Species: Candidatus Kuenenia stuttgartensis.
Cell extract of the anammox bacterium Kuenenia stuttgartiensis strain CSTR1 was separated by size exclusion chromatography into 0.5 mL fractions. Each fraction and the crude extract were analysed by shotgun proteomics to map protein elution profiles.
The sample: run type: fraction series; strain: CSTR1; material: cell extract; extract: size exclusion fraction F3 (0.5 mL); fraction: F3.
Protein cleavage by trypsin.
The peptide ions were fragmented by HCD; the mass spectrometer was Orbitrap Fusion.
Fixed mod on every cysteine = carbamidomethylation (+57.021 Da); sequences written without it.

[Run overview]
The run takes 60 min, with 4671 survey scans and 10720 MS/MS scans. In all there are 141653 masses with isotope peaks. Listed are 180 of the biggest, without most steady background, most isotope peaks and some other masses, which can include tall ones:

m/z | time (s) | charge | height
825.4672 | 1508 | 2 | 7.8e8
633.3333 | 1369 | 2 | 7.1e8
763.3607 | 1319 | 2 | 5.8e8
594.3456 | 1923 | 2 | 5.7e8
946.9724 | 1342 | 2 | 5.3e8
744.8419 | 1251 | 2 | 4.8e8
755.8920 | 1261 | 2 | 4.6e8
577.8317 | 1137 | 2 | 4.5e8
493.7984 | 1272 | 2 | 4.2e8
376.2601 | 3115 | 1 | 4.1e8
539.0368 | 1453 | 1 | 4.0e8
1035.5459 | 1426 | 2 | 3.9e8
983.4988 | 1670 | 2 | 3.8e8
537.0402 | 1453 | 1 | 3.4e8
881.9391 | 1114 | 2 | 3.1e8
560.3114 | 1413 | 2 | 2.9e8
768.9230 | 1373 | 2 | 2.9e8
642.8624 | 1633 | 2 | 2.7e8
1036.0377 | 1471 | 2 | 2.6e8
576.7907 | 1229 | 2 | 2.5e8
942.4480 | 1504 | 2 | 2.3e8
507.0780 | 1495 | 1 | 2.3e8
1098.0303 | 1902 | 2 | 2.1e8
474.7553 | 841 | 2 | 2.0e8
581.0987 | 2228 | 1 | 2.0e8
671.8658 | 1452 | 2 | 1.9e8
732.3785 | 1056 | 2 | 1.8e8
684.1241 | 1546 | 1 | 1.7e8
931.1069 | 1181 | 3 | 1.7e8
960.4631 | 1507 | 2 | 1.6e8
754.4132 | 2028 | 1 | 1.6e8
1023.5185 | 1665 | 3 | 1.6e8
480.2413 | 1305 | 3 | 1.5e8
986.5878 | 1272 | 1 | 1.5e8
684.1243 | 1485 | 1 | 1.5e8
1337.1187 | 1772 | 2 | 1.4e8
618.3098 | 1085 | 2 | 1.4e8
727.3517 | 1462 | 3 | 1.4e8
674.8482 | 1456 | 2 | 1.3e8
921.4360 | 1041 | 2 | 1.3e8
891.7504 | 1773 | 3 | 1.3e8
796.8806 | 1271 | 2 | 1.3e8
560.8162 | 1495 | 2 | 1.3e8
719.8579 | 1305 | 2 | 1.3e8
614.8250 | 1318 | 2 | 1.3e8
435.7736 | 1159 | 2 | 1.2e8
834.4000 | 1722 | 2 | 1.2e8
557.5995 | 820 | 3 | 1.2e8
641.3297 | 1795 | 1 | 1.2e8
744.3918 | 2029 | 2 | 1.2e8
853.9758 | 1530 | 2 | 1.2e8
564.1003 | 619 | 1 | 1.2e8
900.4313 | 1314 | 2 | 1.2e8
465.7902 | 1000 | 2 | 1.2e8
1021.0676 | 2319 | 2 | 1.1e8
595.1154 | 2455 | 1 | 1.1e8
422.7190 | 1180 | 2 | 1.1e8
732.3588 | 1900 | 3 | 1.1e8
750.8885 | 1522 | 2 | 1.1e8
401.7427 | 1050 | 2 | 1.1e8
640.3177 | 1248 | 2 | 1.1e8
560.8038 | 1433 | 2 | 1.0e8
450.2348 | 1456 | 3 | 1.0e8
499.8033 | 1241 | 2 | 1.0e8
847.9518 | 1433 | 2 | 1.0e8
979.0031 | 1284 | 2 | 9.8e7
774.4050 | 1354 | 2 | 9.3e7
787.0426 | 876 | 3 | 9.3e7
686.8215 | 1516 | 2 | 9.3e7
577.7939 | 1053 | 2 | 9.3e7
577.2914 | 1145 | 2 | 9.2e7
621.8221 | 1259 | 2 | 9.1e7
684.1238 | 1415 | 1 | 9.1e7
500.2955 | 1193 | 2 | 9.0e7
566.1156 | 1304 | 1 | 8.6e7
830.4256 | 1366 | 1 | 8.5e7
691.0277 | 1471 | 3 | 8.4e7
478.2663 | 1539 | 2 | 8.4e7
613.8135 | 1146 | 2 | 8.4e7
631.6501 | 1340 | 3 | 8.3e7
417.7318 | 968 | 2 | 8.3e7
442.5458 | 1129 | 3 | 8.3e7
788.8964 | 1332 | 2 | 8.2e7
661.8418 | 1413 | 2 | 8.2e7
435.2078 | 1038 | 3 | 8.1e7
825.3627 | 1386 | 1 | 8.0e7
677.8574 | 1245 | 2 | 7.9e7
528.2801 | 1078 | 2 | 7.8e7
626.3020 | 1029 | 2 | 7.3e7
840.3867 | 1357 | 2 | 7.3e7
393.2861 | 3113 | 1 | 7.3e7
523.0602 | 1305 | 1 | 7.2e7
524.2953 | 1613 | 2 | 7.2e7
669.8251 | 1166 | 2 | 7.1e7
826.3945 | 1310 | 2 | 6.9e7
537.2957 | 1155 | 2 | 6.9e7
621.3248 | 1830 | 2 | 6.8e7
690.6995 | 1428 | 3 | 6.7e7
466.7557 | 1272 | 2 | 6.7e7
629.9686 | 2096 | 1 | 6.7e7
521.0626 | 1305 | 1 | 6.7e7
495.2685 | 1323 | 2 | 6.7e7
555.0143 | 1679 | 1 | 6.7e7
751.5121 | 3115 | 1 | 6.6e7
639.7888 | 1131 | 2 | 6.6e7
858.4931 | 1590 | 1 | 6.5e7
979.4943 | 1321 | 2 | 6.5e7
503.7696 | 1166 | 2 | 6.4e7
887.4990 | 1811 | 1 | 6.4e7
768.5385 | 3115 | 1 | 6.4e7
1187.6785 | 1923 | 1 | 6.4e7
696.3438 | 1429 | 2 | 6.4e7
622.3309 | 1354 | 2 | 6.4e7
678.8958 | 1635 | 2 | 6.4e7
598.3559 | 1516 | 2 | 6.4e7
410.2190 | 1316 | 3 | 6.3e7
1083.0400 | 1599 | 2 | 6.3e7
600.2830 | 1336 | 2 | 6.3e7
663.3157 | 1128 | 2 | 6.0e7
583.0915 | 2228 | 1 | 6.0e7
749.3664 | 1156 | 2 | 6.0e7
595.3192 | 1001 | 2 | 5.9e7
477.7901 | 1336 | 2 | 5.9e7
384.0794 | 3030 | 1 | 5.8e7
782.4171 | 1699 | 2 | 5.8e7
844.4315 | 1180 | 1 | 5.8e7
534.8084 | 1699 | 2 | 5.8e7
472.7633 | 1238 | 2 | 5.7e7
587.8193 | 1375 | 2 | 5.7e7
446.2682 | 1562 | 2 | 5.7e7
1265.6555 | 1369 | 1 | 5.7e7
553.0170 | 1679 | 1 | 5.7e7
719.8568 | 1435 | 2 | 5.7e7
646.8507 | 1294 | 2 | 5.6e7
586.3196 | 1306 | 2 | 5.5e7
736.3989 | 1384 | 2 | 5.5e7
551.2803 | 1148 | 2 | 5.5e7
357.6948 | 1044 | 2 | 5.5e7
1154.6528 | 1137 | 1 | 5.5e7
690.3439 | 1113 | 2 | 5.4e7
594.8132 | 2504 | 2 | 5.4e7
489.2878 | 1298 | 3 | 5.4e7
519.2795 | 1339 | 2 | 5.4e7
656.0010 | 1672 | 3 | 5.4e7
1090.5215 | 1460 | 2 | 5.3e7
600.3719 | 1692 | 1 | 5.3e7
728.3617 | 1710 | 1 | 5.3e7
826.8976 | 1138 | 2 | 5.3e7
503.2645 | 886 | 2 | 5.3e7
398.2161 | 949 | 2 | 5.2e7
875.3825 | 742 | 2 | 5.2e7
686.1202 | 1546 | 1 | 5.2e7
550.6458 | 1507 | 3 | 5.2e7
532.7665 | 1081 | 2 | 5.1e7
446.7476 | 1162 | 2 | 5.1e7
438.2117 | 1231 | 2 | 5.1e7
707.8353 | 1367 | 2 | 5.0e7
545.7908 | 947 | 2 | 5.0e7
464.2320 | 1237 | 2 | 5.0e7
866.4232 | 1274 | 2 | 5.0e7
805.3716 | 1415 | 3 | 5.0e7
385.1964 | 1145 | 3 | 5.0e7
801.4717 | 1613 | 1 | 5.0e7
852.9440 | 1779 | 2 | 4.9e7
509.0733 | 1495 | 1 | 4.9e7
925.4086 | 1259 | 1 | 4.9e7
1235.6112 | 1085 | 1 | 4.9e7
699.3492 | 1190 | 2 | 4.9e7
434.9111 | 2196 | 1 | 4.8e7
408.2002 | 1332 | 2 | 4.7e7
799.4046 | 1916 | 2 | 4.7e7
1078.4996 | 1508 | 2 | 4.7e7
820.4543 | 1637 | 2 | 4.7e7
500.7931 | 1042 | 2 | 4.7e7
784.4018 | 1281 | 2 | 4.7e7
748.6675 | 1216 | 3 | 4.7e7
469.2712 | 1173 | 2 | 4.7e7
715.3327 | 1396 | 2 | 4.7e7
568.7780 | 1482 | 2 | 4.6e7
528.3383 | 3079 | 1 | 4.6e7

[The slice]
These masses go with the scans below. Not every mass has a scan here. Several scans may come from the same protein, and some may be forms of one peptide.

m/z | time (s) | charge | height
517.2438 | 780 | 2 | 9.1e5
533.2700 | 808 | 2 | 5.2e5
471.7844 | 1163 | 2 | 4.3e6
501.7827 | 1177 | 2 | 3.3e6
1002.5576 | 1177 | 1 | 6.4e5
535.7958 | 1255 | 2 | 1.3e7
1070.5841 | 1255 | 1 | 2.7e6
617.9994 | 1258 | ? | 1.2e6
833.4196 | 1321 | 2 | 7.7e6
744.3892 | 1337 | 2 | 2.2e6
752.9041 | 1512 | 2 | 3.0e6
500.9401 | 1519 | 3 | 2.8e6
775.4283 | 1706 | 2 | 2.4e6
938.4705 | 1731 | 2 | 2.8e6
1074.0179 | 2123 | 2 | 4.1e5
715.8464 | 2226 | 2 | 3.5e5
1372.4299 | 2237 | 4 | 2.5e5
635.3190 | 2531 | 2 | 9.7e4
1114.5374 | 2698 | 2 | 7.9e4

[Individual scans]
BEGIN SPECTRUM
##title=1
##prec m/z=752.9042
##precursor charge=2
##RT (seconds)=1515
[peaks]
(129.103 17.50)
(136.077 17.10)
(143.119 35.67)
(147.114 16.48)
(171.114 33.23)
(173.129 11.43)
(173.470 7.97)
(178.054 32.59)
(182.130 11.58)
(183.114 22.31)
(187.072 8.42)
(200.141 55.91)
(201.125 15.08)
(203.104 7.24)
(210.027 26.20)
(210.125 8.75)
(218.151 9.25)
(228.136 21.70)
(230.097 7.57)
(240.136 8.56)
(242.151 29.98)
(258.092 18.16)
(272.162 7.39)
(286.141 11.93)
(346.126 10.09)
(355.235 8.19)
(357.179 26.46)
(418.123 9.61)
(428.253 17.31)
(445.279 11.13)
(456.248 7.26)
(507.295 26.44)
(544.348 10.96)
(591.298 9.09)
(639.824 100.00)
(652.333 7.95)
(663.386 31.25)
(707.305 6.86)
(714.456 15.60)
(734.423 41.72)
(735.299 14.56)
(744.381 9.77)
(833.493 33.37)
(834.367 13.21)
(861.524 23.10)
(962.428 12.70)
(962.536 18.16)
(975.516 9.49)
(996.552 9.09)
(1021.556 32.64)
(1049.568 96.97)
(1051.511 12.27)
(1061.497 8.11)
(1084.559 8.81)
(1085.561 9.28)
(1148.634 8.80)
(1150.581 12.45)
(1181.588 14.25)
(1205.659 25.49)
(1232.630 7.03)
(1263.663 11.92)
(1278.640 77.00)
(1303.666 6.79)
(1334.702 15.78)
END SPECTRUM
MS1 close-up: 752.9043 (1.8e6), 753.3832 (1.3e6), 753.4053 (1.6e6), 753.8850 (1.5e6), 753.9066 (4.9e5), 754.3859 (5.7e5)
Shortlist:
* LQIVNGDIYINDK (fairly high, 85%)
Protein: Signal peptidase I (KsCSTR_22330, A0A6G7GQF4, Kuenenia stuttgartiensis)
Peak labels:
147.114  y1
652.333  y5
1051.511  y9
1150.581  y10
1263.663  y11
242.151  b2
355.235  b3
129.103  y1-H2O
136.077  Imm-Y

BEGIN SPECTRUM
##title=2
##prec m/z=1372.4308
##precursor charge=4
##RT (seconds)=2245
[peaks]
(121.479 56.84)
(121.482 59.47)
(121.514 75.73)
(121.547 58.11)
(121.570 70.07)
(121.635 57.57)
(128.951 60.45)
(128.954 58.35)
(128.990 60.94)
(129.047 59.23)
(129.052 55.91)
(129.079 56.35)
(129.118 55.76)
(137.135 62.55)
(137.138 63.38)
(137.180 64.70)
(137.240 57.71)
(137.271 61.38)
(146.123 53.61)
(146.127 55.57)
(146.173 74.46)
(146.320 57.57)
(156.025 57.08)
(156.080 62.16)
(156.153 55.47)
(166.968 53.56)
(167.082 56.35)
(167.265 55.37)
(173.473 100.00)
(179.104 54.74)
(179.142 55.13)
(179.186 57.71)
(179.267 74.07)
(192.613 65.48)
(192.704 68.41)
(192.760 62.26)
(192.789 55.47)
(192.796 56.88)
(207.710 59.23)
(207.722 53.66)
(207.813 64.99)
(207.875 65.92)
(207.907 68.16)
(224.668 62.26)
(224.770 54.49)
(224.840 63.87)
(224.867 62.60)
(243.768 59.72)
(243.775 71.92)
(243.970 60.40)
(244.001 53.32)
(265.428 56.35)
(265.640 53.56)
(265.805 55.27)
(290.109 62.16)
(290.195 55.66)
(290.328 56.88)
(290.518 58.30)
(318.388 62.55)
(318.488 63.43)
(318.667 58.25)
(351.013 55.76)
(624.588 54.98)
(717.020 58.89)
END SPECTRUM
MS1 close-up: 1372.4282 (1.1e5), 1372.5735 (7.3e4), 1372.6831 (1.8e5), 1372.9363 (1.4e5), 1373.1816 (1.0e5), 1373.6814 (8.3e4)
Shortlist: not identified

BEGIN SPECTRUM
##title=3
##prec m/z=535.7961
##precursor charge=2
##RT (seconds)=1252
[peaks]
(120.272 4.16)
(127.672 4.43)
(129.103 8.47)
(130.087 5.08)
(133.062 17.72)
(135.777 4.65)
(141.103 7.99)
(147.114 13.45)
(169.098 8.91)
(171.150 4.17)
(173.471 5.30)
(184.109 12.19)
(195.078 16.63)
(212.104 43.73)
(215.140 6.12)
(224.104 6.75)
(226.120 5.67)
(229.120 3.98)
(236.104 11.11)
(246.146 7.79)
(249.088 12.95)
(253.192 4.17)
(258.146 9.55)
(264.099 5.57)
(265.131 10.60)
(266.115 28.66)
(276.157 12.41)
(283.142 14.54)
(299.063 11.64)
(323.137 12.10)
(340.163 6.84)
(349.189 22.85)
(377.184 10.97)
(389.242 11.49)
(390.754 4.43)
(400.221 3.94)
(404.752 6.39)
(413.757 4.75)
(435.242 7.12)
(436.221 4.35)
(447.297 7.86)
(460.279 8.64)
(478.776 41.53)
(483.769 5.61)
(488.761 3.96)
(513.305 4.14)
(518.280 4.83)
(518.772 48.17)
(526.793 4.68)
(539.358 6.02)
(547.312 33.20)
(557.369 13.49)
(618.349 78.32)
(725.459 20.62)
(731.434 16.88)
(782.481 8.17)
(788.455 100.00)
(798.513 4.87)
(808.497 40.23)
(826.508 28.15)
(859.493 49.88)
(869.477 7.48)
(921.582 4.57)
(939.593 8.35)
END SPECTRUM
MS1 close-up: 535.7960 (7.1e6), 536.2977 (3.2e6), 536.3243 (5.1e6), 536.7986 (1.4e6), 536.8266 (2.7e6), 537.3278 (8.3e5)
Shortlist:
* NPAGLASALEK (high, 99%)
Protein: Protease HtpX homolog (htpX, Q1Q120, Kuenenia stuttgartiensis)
Peak labels:
147.114  y1
276.157  y2
389.242  y3
460.279  y4
547.312  y5
618.349  y6
731.434  y7
788.455  y8
859.493  y9
478.776  y10 2+
212.104  b2
283.142  b3
340.163  b4
129.103  y1-H2O
130.087  y1-NH3
258.146  y2-H2O
195.078  b2-NH3
265.131  b3-H2O
266.115  b3-NH3
323.137  b4-NH3
435.242  b5-H2O
436.221  b5-NH3
184.109  a2
526.793  parent-H2O 2+
141.103  internal PA-CO
169.098  internal PA
226.120  internal PAG

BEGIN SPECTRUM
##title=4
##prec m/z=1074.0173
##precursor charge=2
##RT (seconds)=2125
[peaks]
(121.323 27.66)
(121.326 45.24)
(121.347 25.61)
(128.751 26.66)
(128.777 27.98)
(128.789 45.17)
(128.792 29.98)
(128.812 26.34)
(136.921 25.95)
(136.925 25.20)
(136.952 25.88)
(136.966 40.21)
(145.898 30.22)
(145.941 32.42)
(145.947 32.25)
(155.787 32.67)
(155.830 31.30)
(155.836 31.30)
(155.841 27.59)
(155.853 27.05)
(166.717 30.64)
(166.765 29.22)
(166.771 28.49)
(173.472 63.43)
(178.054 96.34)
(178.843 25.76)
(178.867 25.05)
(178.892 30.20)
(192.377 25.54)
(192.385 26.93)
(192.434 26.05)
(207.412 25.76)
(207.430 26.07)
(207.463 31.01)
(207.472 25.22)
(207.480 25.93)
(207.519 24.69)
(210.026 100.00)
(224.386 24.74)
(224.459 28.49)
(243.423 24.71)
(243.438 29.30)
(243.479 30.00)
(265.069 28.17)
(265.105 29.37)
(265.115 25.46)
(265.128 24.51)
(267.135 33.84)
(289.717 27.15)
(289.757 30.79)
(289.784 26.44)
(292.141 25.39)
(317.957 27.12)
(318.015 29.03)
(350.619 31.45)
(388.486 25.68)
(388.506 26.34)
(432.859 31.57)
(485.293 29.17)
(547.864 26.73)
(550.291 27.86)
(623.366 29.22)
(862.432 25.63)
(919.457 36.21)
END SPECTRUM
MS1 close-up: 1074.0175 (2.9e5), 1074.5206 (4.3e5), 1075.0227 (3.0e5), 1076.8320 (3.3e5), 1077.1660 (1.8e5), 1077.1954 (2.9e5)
Shortlist: unknown

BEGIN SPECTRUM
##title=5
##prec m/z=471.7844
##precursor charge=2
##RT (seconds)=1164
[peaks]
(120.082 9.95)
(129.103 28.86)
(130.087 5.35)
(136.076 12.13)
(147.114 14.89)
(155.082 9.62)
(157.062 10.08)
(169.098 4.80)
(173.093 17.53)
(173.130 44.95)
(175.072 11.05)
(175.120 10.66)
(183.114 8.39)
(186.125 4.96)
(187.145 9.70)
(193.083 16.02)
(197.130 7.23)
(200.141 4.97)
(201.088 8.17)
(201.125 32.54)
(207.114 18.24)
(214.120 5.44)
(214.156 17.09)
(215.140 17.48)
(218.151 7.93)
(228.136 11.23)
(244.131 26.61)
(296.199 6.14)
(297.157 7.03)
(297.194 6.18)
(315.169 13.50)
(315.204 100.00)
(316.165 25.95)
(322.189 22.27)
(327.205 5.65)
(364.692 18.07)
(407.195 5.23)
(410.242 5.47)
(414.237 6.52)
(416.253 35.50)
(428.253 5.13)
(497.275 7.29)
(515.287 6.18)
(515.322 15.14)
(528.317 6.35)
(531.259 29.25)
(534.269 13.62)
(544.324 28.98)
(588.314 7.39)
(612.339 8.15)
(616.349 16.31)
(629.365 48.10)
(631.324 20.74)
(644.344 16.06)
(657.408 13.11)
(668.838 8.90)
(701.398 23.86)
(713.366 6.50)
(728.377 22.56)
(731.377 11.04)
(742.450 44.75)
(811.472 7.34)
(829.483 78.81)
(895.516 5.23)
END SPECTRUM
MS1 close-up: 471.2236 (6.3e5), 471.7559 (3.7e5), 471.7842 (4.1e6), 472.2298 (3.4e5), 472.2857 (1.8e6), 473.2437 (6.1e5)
Shortlist:
* ISLNVTPAK (high, 99%)
Protein: Signal peptidase I (KsCSTR_22330, A0A6G7GQF4, Kuenenia stuttgartiensis)
Peak labels:
147.114  y1
218.151  y2
315.204  y3
416.253  y4
515.322  y5
629.365  y6
742.450  y7
829.483  y8
201.125  b2
428.253  b4
129.103  y1-H2O
130.087  y1-NH3
200.141  y2-H2O
297.194  y3-H2O
612.339  y6-NH3
811.472  y8-H2O
183.114  b2-H2O
296.199  b3-H2O
410.242  b4-H2O
173.130  a2
169.098  internal PA
186.125  internal NV-CO
214.120  internal NV
228.136  internal LN
297.157  internal SLN-H2O
315.169  internal SLN
327.205  internal LNV
414.237  internal SLNV

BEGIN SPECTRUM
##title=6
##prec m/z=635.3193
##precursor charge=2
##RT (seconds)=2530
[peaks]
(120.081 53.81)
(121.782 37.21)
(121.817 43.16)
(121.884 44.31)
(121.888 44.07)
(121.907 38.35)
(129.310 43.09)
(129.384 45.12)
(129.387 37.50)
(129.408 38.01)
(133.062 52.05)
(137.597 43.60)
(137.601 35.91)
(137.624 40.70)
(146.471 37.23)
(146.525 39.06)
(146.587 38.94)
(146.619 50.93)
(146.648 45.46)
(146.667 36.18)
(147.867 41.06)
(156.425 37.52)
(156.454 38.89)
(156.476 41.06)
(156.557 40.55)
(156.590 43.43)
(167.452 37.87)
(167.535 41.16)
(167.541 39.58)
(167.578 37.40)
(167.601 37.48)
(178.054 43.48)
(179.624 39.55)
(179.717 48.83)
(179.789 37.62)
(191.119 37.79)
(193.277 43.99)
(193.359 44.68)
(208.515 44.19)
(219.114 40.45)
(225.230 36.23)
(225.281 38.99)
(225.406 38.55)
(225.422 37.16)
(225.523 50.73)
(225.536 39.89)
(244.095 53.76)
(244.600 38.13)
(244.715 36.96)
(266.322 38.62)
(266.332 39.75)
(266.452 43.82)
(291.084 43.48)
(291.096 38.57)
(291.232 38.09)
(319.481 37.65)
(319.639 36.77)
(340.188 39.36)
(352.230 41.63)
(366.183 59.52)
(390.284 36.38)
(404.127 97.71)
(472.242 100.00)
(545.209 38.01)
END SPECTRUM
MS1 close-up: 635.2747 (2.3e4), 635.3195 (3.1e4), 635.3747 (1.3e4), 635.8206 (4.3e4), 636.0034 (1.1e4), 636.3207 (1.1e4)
Shortlist:
* AFFVFWPLEN (very low, 30%)
Protein: Signal peptidase I (KsCSTR_22330, A0A6G7GQF4, Kuenenia stuttgartiensis), if the peptide is right
Peak labels:
133.062  y1
472.242  y4
219.114  b2
366.183  b3
244.095  y2-H2O
191.119  a2
120.081  Imm-F

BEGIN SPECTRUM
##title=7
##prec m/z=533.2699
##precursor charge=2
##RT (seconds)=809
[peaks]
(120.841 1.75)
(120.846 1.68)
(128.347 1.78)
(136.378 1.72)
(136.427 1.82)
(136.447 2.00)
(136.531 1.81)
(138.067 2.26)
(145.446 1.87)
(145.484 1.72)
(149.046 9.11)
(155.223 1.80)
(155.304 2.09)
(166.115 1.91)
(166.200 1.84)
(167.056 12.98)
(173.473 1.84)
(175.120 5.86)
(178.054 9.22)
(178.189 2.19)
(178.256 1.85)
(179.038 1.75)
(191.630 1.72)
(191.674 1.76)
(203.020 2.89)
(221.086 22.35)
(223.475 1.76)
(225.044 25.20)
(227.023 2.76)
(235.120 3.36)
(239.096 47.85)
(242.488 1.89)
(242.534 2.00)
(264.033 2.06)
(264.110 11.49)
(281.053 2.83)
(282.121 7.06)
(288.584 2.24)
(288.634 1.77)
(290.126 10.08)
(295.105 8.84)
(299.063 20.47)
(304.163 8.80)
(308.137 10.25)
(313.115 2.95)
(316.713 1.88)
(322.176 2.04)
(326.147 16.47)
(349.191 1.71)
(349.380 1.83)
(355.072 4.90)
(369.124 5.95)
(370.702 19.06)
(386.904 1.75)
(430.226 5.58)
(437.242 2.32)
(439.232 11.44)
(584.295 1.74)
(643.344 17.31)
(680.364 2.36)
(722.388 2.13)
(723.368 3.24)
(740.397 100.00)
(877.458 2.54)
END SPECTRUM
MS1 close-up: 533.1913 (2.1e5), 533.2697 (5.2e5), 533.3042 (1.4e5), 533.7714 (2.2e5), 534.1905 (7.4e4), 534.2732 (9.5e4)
Shortlist:
* STHPPIEER (high, 99%)
Protein: Protease HtpX homolog (htpX, Q1Q120, Kuenenia stuttgartiensis)
Peak labels:
175.120  y1
304.163  y2
643.344  y5
322.176  y5 2+
740.397  y6
370.702  y6 2+
877.458  y7
439.232  y7 2+
326.147  b3
722.388  y6-H2O
723.368  y6-NH3
430.226  y7-H2O 2+
308.137  b3-H2O
235.120  internal HP
437.242  internal PPIE

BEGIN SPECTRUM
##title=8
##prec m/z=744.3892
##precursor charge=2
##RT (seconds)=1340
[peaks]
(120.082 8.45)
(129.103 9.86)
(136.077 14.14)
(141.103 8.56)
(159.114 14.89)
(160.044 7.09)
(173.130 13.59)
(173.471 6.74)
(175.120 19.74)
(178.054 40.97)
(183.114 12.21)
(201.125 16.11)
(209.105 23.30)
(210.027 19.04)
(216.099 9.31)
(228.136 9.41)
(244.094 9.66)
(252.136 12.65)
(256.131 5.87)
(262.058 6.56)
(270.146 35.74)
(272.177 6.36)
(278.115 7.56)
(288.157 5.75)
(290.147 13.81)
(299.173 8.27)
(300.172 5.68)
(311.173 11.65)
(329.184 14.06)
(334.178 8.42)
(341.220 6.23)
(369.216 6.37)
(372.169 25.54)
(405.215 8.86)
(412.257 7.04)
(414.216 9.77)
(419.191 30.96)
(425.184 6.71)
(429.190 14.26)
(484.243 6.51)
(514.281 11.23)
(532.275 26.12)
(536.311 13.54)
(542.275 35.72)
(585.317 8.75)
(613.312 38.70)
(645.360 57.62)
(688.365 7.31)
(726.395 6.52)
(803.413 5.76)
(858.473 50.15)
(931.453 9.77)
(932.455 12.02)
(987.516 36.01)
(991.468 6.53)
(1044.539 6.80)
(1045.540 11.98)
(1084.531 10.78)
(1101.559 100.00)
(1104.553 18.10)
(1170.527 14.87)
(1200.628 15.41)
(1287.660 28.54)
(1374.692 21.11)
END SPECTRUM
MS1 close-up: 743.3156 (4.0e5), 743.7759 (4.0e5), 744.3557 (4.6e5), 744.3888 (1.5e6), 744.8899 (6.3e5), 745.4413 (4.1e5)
Shortlist:
* ISSVNENVLIEDR (high, 99%)
Protein: Lipopolysaccharide-assembly (KsCSTR_11550, Q1PYF9, Kuenenia stuttgartiensis)
Peak labels:
175.120  y1
290.147  y2
419.191  y3
532.275  y4
645.360  y5
858.473  y7
987.516  y8
1101.559  y9
1200.628  y10
1287.660  y11
1374.692  y12
201.125  b2
288.157  b3
1084.531  y9-NH3
542.275  y9-H2O 2+
183.114  b2-H2O
270.146  b3-H2O
369.216  b4-H2O
484.243  b5-NH3
173.130  a2
216.099  internal NE-CO
244.094  internal NE

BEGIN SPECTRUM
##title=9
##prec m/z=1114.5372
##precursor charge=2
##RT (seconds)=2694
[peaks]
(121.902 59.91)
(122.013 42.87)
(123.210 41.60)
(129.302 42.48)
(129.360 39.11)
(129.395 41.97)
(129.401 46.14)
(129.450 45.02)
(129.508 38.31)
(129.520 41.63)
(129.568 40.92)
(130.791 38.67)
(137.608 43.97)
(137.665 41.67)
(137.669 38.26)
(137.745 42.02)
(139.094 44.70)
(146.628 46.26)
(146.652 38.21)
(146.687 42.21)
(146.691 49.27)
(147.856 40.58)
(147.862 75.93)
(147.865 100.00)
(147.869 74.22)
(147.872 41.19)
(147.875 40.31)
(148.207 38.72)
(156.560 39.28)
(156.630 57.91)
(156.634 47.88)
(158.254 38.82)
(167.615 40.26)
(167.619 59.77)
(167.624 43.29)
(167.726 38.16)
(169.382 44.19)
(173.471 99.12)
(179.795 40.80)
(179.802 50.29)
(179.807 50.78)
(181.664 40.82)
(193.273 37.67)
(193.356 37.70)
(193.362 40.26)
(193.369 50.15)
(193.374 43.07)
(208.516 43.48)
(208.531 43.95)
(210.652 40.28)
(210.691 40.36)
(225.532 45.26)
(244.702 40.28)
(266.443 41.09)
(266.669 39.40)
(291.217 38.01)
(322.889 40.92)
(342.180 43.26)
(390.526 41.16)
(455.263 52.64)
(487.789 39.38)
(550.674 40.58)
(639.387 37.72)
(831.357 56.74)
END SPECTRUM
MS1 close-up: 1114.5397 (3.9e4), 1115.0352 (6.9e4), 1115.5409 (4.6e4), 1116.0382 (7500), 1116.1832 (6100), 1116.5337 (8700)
Shortlist: unidentified

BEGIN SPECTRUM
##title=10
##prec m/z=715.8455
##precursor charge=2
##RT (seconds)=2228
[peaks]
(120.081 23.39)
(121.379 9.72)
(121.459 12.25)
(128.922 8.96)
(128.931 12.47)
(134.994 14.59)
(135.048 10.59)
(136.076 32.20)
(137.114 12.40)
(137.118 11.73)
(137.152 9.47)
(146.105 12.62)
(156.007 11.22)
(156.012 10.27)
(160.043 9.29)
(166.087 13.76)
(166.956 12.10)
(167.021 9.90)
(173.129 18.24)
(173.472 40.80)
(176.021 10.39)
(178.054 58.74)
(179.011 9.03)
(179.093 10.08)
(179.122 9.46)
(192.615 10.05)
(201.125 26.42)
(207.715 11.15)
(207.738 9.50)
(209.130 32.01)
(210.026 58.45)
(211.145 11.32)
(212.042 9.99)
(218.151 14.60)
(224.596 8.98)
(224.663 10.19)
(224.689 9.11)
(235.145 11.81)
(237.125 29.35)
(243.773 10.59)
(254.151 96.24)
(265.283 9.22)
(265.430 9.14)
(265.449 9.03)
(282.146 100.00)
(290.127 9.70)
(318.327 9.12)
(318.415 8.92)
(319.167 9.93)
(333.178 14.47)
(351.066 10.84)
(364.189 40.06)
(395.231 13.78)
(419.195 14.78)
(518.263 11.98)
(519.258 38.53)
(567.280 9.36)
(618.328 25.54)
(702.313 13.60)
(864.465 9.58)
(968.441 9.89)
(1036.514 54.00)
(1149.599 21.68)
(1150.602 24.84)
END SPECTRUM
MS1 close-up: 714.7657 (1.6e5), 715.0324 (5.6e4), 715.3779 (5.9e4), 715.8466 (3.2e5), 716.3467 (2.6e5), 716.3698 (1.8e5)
Shortlist:
* SIYVPIFDNDTF (low, 45%)
Protein: Lipopolysaccharide-assembly (KsCSTR_11550, Q1PYF9, Kuenenia stuttgartiensis), if the peptide is right
Peak labels:
166.087  y1
968.441  y8
201.125  b2
364.189  b3
173.129  a2
120.081  Imm-F
136.076  Imm-Y

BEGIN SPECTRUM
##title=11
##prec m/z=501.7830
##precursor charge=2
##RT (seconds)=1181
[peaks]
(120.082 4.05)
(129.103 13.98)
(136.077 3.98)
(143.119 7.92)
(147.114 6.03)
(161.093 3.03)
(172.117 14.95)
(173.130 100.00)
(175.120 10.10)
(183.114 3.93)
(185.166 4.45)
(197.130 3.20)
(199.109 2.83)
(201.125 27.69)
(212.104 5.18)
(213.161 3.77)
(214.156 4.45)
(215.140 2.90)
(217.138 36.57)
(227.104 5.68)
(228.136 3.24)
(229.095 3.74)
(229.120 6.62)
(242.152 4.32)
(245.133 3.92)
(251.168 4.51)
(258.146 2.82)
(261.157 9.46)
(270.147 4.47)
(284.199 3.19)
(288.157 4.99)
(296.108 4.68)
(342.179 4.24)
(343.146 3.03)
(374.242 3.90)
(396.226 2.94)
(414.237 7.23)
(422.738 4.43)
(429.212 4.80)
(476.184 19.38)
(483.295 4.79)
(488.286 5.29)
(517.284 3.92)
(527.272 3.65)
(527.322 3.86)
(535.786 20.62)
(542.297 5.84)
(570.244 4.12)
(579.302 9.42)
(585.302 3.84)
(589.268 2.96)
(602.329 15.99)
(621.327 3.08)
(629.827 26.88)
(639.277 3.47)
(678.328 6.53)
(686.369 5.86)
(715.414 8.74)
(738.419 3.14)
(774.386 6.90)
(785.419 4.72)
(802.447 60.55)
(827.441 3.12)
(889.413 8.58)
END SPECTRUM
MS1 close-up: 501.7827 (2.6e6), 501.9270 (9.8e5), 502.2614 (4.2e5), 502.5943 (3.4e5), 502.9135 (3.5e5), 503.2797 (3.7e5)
Shortlist:
* SLSLNNLNK (high, 99%)
Protein: Signal peptidase I (KsCSTR_22330, A0A6G7GQF4, Kuenenia stuttgartiensis)
Peak labels:
147.114  y1
261.157  y2
374.242  y3
488.286  y4
602.329  y5
715.414  y6
802.447  y7
201.125  b2
288.157  b3
129.103  y1-H2O
585.302  y5-NH3
785.419  y7-NH3
183.114  b2-H2O
270.147  b3-H2O
173.130  a2
228.136  internal LN
229.095  internal NN
342.179  internal LNN
429.212  internal SLNN

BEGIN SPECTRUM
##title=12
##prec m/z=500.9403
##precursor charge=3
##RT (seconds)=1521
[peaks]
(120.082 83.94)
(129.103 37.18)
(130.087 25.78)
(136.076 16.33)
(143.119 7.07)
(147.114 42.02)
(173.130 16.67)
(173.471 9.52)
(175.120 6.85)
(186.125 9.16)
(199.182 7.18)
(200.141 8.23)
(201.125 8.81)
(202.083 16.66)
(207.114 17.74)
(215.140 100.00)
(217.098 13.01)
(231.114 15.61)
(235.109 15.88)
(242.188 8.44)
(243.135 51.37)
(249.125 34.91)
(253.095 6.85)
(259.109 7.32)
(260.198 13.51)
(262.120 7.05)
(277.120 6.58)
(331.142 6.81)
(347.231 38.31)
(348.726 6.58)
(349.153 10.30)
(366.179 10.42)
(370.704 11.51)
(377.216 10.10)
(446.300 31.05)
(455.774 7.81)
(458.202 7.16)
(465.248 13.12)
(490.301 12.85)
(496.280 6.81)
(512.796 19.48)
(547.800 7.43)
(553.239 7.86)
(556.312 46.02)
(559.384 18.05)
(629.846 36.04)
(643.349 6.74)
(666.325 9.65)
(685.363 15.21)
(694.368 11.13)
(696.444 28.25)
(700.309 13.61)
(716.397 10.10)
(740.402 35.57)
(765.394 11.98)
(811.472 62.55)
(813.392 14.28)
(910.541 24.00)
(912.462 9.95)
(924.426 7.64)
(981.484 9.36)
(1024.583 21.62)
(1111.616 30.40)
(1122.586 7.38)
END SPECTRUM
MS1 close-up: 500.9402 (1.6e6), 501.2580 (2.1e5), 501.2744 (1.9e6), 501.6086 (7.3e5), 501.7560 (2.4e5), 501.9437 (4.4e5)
Shortlist:
* IEFSNVDHIVSLK (high, 99%)
Protein: Signal peptidase I (KsCSTR_22330, A0A6G7GQF4, Kuenenia stuttgartiensis)
Peak labels:
147.114  y1
260.198  y2
347.231  y3
446.300  y4
559.384  y5
696.444  y6
348.726  y6 2+
811.472  y7
910.541  y8
455.774  y8 2+
1024.583  y9
512.796  y9 2+
1111.616  y10
556.312  y10 2+
629.846  y11 2+
694.368  y12 2+
243.135  b2
129.103  y1-H2O
130.087  y1-NH3
242.188  y2-H2O
547.800  y10-NH3 2+
685.363  y12-H2O 2+
924.426  b8-H2O
215.140  a2
173.130  internal SL-CO
201.125  internal SL
202.083  internal SN
207.114  internal FS-CO
217.098  internal FS-H2O
235.109  internal FS
249.125  internal EF-CO
253.095  internal DH
259.109  internal EF-H2O
277.120  internal EF
331.142  internal FSN-H2O
349.153  internal FSN
366.179  internal DHI
465.248  internal VDHI
120.082  Imm-F

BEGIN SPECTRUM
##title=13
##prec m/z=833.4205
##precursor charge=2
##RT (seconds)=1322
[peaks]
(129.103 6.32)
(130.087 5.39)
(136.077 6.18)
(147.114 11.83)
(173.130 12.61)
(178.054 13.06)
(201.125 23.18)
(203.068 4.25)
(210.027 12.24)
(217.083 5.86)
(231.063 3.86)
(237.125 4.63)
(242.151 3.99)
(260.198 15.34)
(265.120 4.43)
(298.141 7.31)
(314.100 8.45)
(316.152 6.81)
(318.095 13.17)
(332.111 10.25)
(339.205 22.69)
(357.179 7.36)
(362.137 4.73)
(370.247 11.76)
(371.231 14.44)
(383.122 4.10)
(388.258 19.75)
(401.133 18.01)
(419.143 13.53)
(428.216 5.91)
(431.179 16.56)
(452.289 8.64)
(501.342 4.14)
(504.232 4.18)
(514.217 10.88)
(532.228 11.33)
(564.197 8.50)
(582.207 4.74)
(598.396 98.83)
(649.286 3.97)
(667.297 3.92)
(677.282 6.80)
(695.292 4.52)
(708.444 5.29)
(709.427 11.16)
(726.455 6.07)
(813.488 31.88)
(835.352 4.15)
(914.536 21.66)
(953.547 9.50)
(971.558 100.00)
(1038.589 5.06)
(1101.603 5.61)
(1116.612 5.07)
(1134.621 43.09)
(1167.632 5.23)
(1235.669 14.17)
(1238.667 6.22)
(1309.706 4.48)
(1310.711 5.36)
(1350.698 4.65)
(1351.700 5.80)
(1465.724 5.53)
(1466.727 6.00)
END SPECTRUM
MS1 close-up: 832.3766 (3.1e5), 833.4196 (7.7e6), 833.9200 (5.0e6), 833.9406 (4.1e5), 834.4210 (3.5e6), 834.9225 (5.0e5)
Shortlist:
* LSDDTYGTSQPIQLK (high, 99%)
Protein: Signal peptidase I (KsCSTR_22330, A0A6G7GQF4, Kuenenia stuttgartiensis)
Peak labels:
147.114  y1
260.198  y2
388.258  y3
501.342  y4
598.396  y5
726.455  y6
813.488  y7
914.536  y8
971.558  y9
1134.621  y10
1235.669  y11
1350.698  y12
1465.724  y13
201.125  b2
316.152  b3
431.179  b4
532.228  b5
695.292  b6
129.103  y1-H2O
130.087  y1-NH3
370.247  y3-H2O
371.231  y3-NH3
709.427  y6-NH3
953.547  y9-H2O
1116.612  y10-H2O
298.141  b3-H2O
514.217  b5-H2O
677.282  b6-H2O
835.352  b8-H2O
173.130  a2
504.232  a5
667.297  a6
203.068  internal SD
217.083  internal DT
231.063  internal DD
237.125  internal TY-CO
242.151  internal IQ
265.120  internal TY
314.100  internal DDT-H2O
318.095  internal SDD
332.111  internal DDT
339.205  internal QPI
419.143  internal SDDT
452.289  internal PIQL
136.077  Imm-Y
1351.700  y12 M+1
1466.727  y13 M+1

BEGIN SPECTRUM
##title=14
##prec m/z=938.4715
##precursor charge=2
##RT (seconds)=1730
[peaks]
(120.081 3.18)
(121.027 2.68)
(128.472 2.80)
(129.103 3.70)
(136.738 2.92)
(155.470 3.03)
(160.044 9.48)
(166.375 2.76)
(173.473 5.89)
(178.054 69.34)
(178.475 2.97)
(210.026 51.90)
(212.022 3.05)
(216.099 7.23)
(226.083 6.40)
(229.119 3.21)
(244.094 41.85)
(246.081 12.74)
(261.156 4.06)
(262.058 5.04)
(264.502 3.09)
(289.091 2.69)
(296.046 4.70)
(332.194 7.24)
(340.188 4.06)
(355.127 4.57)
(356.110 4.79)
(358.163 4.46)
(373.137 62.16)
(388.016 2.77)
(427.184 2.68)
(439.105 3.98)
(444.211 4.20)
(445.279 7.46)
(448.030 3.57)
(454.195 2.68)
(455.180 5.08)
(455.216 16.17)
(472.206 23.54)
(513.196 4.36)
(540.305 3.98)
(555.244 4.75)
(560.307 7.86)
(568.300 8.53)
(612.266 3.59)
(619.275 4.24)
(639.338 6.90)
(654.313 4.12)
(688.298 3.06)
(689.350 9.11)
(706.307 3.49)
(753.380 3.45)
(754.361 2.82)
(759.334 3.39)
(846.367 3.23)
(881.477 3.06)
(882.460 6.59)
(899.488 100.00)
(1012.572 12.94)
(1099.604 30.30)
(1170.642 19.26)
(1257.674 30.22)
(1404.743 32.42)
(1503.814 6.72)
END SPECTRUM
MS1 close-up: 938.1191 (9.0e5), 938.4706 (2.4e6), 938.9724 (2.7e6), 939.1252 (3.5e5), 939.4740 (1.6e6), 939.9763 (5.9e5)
Shortlist:
* NEEVFSASIPIEDIANK (high, 99%)
Protein: Signal peptidase I (KsCSTR_22330, A0A6G7GQF4, Kuenenia stuttgartiensis)
Peak labels:
261.156  y2
332.194  y3
445.279  y4
560.307  y5
689.350  y6
899.488  y8
1012.572  y9
1099.604  y10
1170.642  y11
1257.674  y12
1404.743  y13
1503.814  y14
244.094  b2
373.137  b3
472.206  b4
619.275  b5
706.307  b6
129.103  y1-H2O
881.477  y8-H2O
882.460  y8-NH3
226.083  b2-H2O
355.127  b3-H2O
356.110  b3-NH3
454.195  b4-H2O
455.180  b4-NH3
688.298  b6-H2O
759.334  b7-H2O
846.367  b8-H2O
216.099  a2
444.211  a4
229.119  internal EV
340.188  internal PIE
358.163  internal EEV
455.216  internal PIED
568.300  internal PIEDI
639.338  internal PIEDIA
120.081  Imm-F

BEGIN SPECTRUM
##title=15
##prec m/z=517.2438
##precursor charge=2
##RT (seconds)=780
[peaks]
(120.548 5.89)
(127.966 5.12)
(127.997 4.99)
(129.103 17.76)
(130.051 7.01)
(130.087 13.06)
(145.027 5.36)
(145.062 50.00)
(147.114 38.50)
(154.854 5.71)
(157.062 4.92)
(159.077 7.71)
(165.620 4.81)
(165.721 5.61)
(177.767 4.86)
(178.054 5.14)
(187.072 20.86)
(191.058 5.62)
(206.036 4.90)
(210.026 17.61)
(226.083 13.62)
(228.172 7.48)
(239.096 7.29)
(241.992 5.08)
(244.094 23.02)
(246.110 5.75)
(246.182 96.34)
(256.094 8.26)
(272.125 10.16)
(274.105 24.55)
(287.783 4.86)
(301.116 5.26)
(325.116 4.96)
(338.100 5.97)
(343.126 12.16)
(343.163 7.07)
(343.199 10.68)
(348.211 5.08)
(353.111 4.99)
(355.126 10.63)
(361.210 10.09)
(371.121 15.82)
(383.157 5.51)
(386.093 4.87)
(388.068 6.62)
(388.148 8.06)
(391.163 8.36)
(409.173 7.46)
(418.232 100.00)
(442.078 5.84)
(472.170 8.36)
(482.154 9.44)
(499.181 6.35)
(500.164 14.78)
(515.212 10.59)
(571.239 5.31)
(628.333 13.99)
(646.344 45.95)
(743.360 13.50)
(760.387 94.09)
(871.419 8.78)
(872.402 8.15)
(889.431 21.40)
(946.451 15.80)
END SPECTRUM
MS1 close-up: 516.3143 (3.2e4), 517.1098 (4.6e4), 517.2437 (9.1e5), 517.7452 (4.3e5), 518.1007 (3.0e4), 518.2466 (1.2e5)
Shortlist:
* SGENEVGDVK (high, 99%)
Protein: Signal peptidase I (KsCSTR_22330, A0A6G7GQF4, Kuenenia stuttgartiensis)
Peak labels:
147.114  y1
246.182  y2
361.210  y3
418.232  y4
646.344  y6
760.387  y7
889.431  y8
946.451  y9
145.062  b2
274.105  b3
388.148  b4
129.103  y1-H2O
130.087  y1-NH3
228.172  y2-H2O
343.199  y3-H2O
628.333  y6-H2O
743.360  y7-NH3
871.419  y8-H2O
872.402  y8-NH3
256.094  b3-H2O
371.121  b4-NH3
499.181  b5-H2O
500.164  b5-NH3
246.110  a3
159.077  internal GE-CO
187.072  internal GE
226.083  internal EN-H2O
244.094  internal EN
272.125  internal VGD
301.116  internal GEN
343.163  internal NEV

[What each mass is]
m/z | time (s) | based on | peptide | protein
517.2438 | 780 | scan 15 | SGENEVGDVK | Signal peptidase I (A0A6G7GQF4)
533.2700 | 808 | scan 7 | STHPPIEER | htpX
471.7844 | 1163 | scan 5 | ISLNVTPAK | Signal peptidase I (A0A6G7GQF4)
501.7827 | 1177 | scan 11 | SLSLNNLNK | Signal peptidase I (A0A6G7GQF4)
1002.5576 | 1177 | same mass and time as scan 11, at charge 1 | SLSLNNLNK | Signal peptidase I (A0A6G7GQF4)
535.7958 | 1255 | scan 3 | NPAGLASALEK | htpX
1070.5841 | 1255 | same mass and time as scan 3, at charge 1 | NPAGLASALEK | htpX
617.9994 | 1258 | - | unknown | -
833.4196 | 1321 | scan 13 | LSDDTYGTSQPIQLK | Signal peptidase I (A0A6G7GQF4)
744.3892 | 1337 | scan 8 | ISSVNENVLIEDR | Lipopolysaccharide-assembly (Q1PYF9)
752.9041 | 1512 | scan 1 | LQIVNGDIYINDK | Signal peptidase I (A0A6G7GQF4)
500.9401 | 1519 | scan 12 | IEFSNVDHIVSLK | Signal peptidase I (A0A6G7GQF4)
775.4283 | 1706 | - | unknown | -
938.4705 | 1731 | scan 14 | NEEVFSASIPIEDIANK | Signal peptidase I (A0A6G7GQF4)
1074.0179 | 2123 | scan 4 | unknown | -
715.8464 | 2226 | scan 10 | SIYVPIFDNDTF (only a guess) | Lipopolysaccharide-assembly (Q1PYF9), if the peptide is right
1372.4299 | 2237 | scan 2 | unknown | -
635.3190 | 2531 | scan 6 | AFFVFWPLEN (only a guess) | Signal peptidase I (A0A6G7GQF4), if the peptide is right
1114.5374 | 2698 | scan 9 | unknown | -

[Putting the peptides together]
- Scans 1, 5, 11, 12, 13, 14 and 15: 7 peptides of Signal peptidase I (KsCSTR_22330, A0A6G7GQF4, Kuenenia stuttgartiensis). These scans cover residues 227-239, 283-291, 315-333, 345-361, 386-398 and 450-464 of its 510 residues. Scan 6 may belong here too.
- Scans 3 and 7: 2 peptides of Protease HtpX homolog (htpX, Q1Q120, Kuenenia stuttgartiensis). These scans cover residues 221-231 and 266-274 of its 282 residues.